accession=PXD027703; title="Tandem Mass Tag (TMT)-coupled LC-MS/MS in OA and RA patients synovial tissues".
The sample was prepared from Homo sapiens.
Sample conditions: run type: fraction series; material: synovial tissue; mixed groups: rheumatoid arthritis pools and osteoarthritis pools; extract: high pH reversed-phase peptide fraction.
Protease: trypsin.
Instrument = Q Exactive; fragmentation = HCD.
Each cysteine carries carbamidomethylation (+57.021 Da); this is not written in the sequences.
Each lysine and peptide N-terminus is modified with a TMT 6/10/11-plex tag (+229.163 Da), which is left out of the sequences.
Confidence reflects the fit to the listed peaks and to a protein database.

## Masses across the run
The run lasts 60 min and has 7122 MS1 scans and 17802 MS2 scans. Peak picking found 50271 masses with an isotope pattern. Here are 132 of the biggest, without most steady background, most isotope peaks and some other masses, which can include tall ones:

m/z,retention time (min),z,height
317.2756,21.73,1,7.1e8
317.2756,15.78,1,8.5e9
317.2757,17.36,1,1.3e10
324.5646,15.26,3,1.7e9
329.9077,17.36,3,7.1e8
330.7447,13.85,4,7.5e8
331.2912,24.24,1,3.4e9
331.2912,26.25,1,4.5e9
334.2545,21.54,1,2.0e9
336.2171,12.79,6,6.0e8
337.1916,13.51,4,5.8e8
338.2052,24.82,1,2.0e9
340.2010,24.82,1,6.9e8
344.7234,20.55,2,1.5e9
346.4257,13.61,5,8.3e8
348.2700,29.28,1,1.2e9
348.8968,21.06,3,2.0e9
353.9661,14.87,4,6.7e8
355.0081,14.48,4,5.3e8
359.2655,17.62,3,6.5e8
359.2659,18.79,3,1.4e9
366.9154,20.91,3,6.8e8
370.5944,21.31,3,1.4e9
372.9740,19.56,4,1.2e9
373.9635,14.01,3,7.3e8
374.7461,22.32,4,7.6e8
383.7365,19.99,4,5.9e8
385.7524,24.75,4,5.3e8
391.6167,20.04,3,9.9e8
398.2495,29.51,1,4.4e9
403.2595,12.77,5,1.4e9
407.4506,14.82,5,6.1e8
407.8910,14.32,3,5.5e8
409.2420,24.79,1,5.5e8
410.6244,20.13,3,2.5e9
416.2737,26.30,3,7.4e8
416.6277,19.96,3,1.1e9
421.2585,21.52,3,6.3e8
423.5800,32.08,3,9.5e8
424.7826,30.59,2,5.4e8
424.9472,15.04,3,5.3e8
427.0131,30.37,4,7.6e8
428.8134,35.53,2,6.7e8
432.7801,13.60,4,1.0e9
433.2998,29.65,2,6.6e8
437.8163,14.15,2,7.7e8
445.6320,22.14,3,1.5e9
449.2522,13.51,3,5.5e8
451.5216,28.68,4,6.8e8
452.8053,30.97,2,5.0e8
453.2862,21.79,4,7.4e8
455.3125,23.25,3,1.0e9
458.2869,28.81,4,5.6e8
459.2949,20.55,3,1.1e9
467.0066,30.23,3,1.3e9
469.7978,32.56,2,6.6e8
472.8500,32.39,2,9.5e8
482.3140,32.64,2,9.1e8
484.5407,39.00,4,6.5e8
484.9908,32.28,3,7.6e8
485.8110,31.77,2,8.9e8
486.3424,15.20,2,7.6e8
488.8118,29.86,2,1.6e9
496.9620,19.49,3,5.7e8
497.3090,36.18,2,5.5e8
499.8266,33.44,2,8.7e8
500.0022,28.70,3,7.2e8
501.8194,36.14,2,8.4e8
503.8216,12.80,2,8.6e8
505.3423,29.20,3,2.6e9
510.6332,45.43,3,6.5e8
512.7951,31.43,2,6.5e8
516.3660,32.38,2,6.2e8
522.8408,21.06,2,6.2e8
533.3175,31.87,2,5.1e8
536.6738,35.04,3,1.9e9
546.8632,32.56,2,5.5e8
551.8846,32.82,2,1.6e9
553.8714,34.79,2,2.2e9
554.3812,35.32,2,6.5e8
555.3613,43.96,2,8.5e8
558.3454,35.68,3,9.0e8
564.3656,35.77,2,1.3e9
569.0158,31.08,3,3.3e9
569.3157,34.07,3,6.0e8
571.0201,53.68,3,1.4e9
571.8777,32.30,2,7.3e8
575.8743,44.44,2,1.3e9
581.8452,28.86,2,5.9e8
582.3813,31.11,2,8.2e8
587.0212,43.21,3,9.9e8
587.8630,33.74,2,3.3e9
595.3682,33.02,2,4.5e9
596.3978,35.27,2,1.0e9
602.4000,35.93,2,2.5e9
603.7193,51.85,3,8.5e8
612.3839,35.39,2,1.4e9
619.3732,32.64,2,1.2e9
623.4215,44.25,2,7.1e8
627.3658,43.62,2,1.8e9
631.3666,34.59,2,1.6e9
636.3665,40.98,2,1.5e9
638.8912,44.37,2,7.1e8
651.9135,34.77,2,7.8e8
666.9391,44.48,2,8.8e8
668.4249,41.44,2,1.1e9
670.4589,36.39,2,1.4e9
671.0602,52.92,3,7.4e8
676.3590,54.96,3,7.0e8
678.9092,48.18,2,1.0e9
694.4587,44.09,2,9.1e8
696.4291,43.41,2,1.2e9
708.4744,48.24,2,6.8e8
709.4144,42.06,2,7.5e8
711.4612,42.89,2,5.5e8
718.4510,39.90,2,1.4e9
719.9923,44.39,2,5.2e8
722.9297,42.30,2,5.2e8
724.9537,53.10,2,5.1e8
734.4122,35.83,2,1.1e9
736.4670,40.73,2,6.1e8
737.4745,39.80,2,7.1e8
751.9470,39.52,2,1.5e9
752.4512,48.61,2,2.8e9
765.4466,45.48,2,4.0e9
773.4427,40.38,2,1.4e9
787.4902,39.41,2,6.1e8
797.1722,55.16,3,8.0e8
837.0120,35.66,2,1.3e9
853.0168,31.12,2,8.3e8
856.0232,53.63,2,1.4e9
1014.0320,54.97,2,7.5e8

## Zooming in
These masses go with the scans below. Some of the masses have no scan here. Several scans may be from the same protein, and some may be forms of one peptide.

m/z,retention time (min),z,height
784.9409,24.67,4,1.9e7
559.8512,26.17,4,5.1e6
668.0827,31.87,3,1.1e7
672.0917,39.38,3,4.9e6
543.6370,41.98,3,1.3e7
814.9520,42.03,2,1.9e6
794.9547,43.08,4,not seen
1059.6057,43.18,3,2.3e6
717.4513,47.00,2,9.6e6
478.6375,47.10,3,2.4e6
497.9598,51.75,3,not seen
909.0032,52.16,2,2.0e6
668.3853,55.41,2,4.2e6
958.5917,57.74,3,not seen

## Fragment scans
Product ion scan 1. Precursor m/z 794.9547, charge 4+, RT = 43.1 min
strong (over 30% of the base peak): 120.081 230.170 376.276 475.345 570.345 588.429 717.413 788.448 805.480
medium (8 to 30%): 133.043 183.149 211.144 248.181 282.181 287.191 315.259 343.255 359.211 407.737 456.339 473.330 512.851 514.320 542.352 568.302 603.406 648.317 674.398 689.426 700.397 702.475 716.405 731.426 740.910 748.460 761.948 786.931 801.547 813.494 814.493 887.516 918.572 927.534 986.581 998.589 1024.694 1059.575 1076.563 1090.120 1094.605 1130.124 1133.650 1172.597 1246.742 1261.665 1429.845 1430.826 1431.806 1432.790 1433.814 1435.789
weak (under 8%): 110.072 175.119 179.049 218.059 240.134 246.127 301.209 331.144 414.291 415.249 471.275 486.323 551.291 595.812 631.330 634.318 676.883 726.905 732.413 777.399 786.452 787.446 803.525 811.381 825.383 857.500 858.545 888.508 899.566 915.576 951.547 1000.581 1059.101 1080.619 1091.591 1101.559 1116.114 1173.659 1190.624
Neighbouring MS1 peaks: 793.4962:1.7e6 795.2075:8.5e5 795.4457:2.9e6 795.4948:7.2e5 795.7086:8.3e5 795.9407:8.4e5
Sequence: GPSVFPLAPSSKSTSGGTAALGCLVK
Confidence: 0.99
Protein: Immunoglobulin gamma-1 heavy chain (P0DOX5) (or a close relative)
Peaks accounted for:
mz,ion
717.413,b5
376.276,y1
230.170,tag ion
475.345,y2
570.345,b4
805.480,y5
588.429,y3
120.081,immonium F
788.448,y20^3
998.589,b8
748.460,y4
1130.124,b20^2
542.352,a4
1094.605,b19^2
183.149,internal-PL-CO
731.426,y4-NH3
211.144,internal-PL
133.043,immonium C(cam)
282.181,internal-PLA
918.572,y6
1090.120,y18^2
287.191,b1
471.275,b3
218.059,internal-GC
331.144,internal-LGC
1173.659,y20-NH3^2
732.413,y13^2
951.547,b15^2
857.500,b13^2

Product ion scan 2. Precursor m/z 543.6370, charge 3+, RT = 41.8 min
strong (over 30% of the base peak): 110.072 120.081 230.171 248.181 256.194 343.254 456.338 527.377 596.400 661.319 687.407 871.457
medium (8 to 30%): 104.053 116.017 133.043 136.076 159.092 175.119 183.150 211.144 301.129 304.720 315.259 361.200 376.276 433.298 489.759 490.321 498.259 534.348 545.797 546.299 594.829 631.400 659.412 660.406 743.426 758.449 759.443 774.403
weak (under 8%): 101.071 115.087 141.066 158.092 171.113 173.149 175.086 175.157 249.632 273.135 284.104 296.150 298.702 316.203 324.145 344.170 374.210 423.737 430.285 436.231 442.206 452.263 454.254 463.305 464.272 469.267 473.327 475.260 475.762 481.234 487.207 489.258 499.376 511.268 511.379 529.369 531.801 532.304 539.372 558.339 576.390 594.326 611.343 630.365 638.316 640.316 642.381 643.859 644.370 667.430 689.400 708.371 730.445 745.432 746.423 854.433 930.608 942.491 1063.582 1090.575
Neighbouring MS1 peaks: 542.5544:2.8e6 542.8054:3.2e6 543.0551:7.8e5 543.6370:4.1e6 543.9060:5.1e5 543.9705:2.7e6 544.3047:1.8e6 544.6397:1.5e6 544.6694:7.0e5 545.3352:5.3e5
Sequence: ILACAPLYHWR
Confidence: 0.99
Protein: Integrin alpha-V (ITGAV, P06756)
Peaks accounted for:
mz,ion
110.072,immonium H
230.171,tag ion
527.377,b3
456.338,b2
343.254,b1
871.457,y6
661.319,y4
687.407,b4
133.043,immonium C(cam)
175.119,y1
758.449,b5
774.403,y5
498.259,y3
659.412,a4
315.259,a1
183.150,internal-PL-CO
361.200,y2
136.076,immonium Y
301.129,internal-YH
159.092,immonium W
211.144,internal-PL
324.145,internal-HW
481.234,y3-NH3
158.092,y1-NH3
249.632,y3^2
344.170,y2-NH3
273.135,internal-YH-CO
730.445,a5
511.268,internal-PLYH
436.231,y6^2
296.150,internal-HW-CO
854.433,y6-NH3
487.207,internal-YHW
942.491,y7
499.376,a3
374.210,internal-PLY

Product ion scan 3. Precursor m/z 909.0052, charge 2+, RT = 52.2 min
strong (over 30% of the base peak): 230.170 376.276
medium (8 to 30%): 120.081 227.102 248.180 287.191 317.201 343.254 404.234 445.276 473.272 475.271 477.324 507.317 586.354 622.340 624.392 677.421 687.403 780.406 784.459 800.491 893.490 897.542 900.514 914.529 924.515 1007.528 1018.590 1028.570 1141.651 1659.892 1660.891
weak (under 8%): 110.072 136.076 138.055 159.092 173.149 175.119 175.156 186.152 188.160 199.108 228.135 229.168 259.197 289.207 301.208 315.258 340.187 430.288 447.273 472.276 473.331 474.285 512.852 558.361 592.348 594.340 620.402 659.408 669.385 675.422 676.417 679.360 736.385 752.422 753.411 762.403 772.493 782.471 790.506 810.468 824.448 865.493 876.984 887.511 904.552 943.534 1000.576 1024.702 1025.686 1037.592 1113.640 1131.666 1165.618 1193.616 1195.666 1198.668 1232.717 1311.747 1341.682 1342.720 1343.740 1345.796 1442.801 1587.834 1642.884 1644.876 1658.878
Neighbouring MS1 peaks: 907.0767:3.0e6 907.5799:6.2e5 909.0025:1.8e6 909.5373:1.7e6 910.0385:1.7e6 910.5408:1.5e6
Sequence: SSAFGTLNWFTK
Confidence: 0.99
Protein: Anoctamin-6 (ANO6, Q4KMQ2)
Peaks accounted for:
mz,ion
230.170,tag ion
376.276,y1
477.324,y2
475.271,b3
780.406,b6
1007.528,b8
624.392,y3
120.081,immonium F
404.234,b2
317.201,b1
622.340,b4
893.490,b7
924.515,y5
679.360,b5
159.092,immonium W
810.468,y4
1195.666,y8
447.273,a3
1193.616,b9
594.340,a4
1342.720,y9
1037.592,y6
1165.618,a9
289.207,a1
762.403,b6-H2O
865.493,a7
Further peaks fit a co-eluting peptide: GWLTINNIGIMK, charge 2, m/z 909.54; its peaks: b2 473.272, y2 507.317, b3 586.354, y3 620.402, y4 677.421, b4 687.403, y5 790.506, b5 800.491, y6 904.552, b6 914.529, y7 1018.590, b7 1028.570, b8 1141.651, y9 1232.717, b11 1442.801

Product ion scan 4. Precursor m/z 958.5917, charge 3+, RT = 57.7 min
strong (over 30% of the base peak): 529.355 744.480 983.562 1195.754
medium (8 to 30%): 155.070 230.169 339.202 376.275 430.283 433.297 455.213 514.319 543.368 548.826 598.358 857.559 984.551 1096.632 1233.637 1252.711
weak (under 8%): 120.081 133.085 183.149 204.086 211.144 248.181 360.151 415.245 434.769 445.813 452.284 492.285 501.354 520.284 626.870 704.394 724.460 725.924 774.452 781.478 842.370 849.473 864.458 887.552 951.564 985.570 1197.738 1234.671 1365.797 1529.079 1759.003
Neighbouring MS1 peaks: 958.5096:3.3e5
Sequence: SLVPLEDLVGIISLPLQIPTLGK
Confidence: 0.90
Protein: Ryanodine receptor 1 (RYR1, P21817)
Peaks accounted for:
mz,ion
744.480,y5
529.355,b3
983.562,b7
1195.754,y9
339.202,internal-PLQ
455.213,internal-PLED
376.275,y1
857.559,y6
433.297,y2
1096.632,b8
230.169,tag ion
1252.711,b10
430.283,b2
211.144,internal-PL
1365.797,b11
452.284,internal-LPLQ
501.354,a3
183.149,internal-PL-CO

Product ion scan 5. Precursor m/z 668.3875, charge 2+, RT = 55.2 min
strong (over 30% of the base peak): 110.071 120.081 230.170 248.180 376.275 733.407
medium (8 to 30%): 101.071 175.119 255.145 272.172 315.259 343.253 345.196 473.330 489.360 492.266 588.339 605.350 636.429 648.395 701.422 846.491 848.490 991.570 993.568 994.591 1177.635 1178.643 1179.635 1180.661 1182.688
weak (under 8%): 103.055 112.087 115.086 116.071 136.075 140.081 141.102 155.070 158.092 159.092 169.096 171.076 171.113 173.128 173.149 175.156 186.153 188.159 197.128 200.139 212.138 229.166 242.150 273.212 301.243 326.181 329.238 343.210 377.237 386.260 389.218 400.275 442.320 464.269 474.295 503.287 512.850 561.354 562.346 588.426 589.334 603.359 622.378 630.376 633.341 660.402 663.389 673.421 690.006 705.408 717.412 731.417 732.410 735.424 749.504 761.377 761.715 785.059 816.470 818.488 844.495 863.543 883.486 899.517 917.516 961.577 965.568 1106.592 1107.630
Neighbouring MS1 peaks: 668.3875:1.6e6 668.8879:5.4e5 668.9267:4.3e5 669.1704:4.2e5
Sequence: DFLQLFAPR
Confidence: 0.99
Protein: Transforming growth factor beta-1-induced transcript 1 protein (TGFB1I1, O43294)
Peaks accounted for:
mz,ion
230.170,tag ion
120.081,immonium F
733.407,b4
255.145,y2-NH3
846.491,b5
345.196,b1
605.350,b3
991.570,y8
175.119,y1
492.266,b2
272.172,y2
993.568,b6
101.071,immonium Q
731.417,y6
603.359,y5
158.092,y1-NH3
705.408,a4
844.495,y7
464.269,a2
112.087,immonium R-NH3
389.218,internal-FLQ
343.210,y3
326.181,y3-NH3
965.568,a6

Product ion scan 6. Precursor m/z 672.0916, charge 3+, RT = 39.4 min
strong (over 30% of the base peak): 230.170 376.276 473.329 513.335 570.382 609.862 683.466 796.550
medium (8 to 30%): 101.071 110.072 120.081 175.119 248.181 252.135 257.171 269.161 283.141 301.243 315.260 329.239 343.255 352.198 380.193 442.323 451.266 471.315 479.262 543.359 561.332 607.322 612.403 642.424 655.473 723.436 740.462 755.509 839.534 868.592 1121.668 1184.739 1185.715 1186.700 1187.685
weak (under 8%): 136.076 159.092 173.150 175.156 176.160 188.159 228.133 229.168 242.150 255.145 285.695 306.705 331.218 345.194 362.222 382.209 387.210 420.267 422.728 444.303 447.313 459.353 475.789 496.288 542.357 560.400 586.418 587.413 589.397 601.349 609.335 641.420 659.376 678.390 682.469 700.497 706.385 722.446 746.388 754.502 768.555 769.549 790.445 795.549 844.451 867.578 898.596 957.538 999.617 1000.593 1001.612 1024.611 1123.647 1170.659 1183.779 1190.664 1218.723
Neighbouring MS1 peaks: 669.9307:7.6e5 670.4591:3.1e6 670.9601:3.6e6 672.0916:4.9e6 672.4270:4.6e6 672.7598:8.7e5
Sequence: VLQLLPPGQVQVHK
Confidence: 0.99
Protein: V-type proton ATPase 116 kDa subunit a 3 (TCIRG1, Q13488)
Peaks accounted for:
mz,ion
230.170,tag ion
683.466,b4
570.382,b3
796.550,b5
513.335,y2
376.276,y1
609.862,y9^2
110.072,immonium H
442.323,b2
380.193,internal-PPGQ
612.403,y3
329.239,b1
740.462,y4
257.171,y2^2
1121.668,y8
655.473,a4
301.243,a1
283.141,internal-PGQ
101.071,immonium Q
607.322,internal-PPGQVQ
479.262,internal-PPGQV
561.332,y8^2
839.534,y5
723.436,y4-NH3
252.135,internal-PPG
1218.723,y9
768.555,a5
1024.611,y7
228.133,internal-QV
601.349,y9-NH3^2
722.446,y4-H2O
242.150,internal-LQ
420.267,y5^2
306.705,y3^2
382.209,internal-PGQV
609.335,internal-PGQVQV
362.222,y4-NH3^2
475.789,y6-NH3^2

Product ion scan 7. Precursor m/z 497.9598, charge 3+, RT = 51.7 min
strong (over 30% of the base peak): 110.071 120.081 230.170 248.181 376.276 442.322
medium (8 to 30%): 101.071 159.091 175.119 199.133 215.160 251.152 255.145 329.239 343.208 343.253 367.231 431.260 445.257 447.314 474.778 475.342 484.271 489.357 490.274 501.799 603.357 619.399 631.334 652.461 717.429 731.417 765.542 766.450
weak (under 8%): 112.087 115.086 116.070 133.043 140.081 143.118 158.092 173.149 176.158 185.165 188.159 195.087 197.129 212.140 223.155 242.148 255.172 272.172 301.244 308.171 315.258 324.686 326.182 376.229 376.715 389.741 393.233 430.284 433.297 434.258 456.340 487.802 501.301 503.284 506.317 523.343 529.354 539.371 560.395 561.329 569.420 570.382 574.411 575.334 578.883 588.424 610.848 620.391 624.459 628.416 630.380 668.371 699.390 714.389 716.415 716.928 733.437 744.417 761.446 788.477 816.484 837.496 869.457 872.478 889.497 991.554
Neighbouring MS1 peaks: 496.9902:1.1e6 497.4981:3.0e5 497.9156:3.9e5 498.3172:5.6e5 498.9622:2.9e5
Compared with scan 5, the neutral mass is about 156.10 Da heavier. The peaks in common include scan 5's y1, y2, y3, y5, y6 and y8. Shifted by that mass: that scan's b1 to 501.301 (b2 here), b3 to 761.446 (b4 here), b4 to 889.497 (b5 here).
Sequence: RDFLQLFAPR
Confidence: 0.99
Protein: Transforming growth factor beta-1-induced transcript 1 protein (TGFB1I1, O43294)
Peaks accounted for:
mz,ion
120.081,immonium F
230.170,tag ion
251.152,b2^2
255.145,y2-NH3
445.257,b5^2
484.271,b2-NH3
603.357,y5
175.119,y1
490.274,y4
631.334,b3-NH3
101.071,immonium Q
731.417,y6
343.208,y3
501.799,b6^2
272.172,y2
714.389,y6-NH3
744.417,b4-NH3
112.087,immonium R-NH3
158.092,y1-NH3
761.446,b4
575.334,b7^2
889.497,b5
324.686,b3^2
872.478,b5-NH3
326.182,y3-NH3
991.554,y8
610.848,b8^2
242.148,b2-H2O^2
501.301,b2

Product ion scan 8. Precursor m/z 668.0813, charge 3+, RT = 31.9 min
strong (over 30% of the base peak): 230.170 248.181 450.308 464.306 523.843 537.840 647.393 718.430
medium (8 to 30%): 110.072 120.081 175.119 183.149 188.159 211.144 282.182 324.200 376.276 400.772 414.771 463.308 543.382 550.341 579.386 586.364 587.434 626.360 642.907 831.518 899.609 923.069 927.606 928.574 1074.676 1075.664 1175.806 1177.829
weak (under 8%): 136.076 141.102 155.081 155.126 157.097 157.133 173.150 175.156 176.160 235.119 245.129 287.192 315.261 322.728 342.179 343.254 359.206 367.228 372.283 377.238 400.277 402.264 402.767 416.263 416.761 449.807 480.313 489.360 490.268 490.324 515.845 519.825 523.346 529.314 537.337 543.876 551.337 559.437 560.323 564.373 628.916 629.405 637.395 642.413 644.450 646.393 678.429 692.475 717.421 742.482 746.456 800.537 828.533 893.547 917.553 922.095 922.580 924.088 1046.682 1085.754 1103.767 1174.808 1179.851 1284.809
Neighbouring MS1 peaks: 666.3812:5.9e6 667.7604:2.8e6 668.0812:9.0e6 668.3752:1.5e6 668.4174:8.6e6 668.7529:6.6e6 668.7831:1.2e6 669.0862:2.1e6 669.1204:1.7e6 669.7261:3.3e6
Sequence: KGPSVFPLAPSSK
Confidence: 0.99
Protein: Immunoglobulin gamma-1 heavy chain (P0DOX5) (or a close relative)
Peaks accounted for:
mz,ion
647.393,y4
230.170,tag ion
537.840,b6^2
464.306,b5^2
718.430,y5
414.771,b4^2
376.276,y1
928.574,y7
550.341,y3
463.308,y2
642.907,b8^2
927.606,b5
183.149,internal-PL-CO
1074.676,b6
899.609,a5
120.081,immonium F
211.144,internal-PL
587.434,b1
586.364,b7^2
831.518,y6
282.182,internal-PLA
324.200,y4^2
828.533,b4
678.429,b9^2
1046.682,a6
322.728,b2^2
800.537,a4
644.450,b2
245.129,internal-FP
559.437,a1
1284.809,b8
155.081,internal-GP
529.314,y8-H2O^2
416.263,y6^2

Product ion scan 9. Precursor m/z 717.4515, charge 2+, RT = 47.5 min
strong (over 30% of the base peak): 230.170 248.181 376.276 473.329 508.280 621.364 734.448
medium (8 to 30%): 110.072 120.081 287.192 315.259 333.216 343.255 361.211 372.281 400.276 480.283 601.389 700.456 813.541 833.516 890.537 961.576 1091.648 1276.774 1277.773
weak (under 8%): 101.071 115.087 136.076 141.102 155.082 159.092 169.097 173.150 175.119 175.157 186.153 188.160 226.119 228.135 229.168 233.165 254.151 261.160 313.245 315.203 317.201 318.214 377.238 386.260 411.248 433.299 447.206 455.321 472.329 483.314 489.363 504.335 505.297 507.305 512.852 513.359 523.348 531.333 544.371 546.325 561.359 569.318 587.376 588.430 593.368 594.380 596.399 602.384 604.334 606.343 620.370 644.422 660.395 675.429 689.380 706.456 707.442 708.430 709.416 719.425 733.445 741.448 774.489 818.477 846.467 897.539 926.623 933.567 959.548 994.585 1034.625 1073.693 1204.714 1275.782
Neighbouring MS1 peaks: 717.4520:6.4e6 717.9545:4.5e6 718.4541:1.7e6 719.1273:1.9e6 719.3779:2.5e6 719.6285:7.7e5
Sequence: MFLLVGAPK
Confidence: 0.99
Protein: Integrin alpha-V (ITGAV, P06756)
Peaks accounted for:
mz,ion
230.170,tag ion
473.329,y2
621.364,b3
376.276,y1
508.280,b2
734.448,b4
601.389,y4
361.211,b1
120.081,immonium F
700.456,y5
890.537,b6
833.516,b5
333.216,a1
961.576,b7
813.541,y6
480.283,a2
593.368,a3
544.371,y3
706.456,a4
1073.693,y8
926.623,y7
455.321,y2-H2O
261.160,internal-FL
226.119,internal-GAP
233.165,internal-FL-CO
141.102,internal-AP-CO
228.135,internal-VGA
169.097,internal-AP

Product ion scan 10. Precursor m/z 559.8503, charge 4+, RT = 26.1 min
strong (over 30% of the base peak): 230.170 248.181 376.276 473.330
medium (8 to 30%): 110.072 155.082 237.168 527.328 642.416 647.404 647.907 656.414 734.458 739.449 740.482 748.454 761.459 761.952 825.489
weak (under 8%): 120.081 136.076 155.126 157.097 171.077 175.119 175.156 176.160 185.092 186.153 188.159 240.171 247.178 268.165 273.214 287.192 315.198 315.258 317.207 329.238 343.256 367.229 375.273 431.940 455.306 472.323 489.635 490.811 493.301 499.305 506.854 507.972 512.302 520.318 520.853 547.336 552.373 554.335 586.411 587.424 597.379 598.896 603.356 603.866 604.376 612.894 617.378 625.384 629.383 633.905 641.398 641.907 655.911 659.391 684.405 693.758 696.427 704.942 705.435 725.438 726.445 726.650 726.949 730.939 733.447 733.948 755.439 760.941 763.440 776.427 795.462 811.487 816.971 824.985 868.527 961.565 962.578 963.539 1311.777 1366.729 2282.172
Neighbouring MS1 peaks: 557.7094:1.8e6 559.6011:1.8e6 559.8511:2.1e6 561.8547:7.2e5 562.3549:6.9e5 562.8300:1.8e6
Sequence: KRPSLPSSPSPGLPK as its M+1 isotope
Confidence: 0.99
Protein: Transforming growth factor beta-1-induced transcript 1 protein (TGFB1I1, O43294)
Peaks accounted for:
mz,ion
473.330,y2
230.170,tag ion
376.276,y1
825.489,b12^2
237.168,y2^2
155.082,internal-PG
748.454,b10^2
656.414,b8^2
739.449,b10-H2O^2
740.482,y5
647.907,b8-NH3^2
647.404,b8-H2O^2
612.894,b7^2
499.305,b10^3
268.165,internal-PGL
586.411,y3
816.971,b12-NH3^2
455.306,b4-H2O^2
604.376,b7-NH3^2
157.097,internal-PS-CO
185.092,internal-PS
587.424,b1
824.985,y14^2
520.853,b5^2
704.942,b9^2
696.427,b9-NH3^2

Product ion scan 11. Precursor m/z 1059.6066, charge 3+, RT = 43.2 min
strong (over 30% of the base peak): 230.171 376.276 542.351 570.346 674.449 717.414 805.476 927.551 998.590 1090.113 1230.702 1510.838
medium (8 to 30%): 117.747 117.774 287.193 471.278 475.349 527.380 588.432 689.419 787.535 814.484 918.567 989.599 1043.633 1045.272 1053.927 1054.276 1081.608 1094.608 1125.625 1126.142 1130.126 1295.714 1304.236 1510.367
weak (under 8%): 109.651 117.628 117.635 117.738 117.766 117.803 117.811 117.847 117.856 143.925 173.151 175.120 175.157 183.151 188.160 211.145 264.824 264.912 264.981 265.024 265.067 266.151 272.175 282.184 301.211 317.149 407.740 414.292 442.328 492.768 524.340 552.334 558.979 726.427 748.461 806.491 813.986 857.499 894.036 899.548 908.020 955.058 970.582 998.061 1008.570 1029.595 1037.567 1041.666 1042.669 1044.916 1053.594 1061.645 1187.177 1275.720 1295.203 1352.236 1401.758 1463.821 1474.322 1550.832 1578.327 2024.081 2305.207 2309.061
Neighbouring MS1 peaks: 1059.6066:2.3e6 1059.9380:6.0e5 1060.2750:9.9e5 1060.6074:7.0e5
Same neutral mass as scan 1, at another charge and at about the same time. Shared peaks include scan 1's b20^2, y1, y2, y3, y4, y5, y6 and y18^2.
Sequence: GPSVFPLAPSSKSTSGGTAALGCLVK
Confidence: 0.99
Protein: Immunoglobulin gamma-1 heavy chain (P0DOX5) (or a close relative)
Peaks accounted for:
mz,ion
717.414,b5
230.171,tag ion
570.346,b4
376.276,y1
998.590,b8
1090.113,y18^2
1230.702,y21^2
542.351,a4
805.476,y5
927.551,b7
471.278,b3
689.419,a5
1053.927,prec-NH3^3
287.193,b1
475.349,y2
1125.625,y19^2
918.567,y6
1304.236,y22^2
989.599,y7
1130.126,b20^2
1094.608,b19^2
1295.714,y22-NH3^2
1081.608,y18-NH3^2
1043.633,y8-NH3
588.432,y3
1550.832,y14
1275.720,y11
857.499,b13^2
1053.594,prec-H2O^3
1295.203,b23^2
552.334,b4-H2O
1463.821,y13
1008.570,b17^2
998.061,y16^2
748.461,y4
813.986,b12^2
908.020,b14^2
282.184,internal-PLA
211.145,internal-PL
183.151,internal-PL-CO

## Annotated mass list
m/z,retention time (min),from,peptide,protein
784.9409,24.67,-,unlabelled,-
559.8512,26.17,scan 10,KRPSLPSSPSPGLPK as its M+1 isotope,TGFB1I1
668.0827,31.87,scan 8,KGPSVFPLAPSSK,Immunoglobulin gamma-1 heavy chain (P0DOX5) (or a close relative)
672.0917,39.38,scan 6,VLQLLPPGQVQVHK,TCIRG1
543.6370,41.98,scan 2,ILACAPLYHWR,ITGAV
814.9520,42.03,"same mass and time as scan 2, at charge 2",ILACAPLYHWR,ITGAV
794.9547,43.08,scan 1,GPSVFPLAPSSKSTSGGTAALGCLVK,Immunoglobulin gamma-1 heavy chain (P0DOX5) (or a close relative)
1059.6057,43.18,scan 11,GPSVFPLAPSSKSTSGGTAALGCLVK,Immunoglobulin gamma-1 heavy chain (P0DOX5) (or a close relative)
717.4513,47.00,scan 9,MFLLVGAPK,ITGAV
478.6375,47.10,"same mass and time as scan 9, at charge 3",MFLLVGAPK,ITGAV
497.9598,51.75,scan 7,RDFLQLFAPR,TGFB1I1
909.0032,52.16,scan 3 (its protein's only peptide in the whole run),SSAFGTLNWFTK,ANO6 (rests on one peptide)
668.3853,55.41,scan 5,DFLQLFAPR,TGFB1I1
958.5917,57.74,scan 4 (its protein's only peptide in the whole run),SLVPLEDLVGIISLPLQIPTLGK,RYR1 (rests on one peptide)

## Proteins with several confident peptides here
- Scans 1, 8 and 11: 2 peptides of Immunoglobulin gamma-1 heavy chain (P0DOX5). These scans cover residues 123-149 of its 449 residues. Each could also come from a close relative.
- Scans 2 and 9: 2 peptides of Integrin alpha-V (ITGAV, P06756). These scans cover residues 64-72 and 135-145 of its 1048 residues.
- Scans 5, 7 and 10: 3 peptides of Transforming growth factor beta-1-induced transcript 1 protein (TGFB1I1, O43294). These scans cover residues 134-148 and 336-345 of its 461 residues.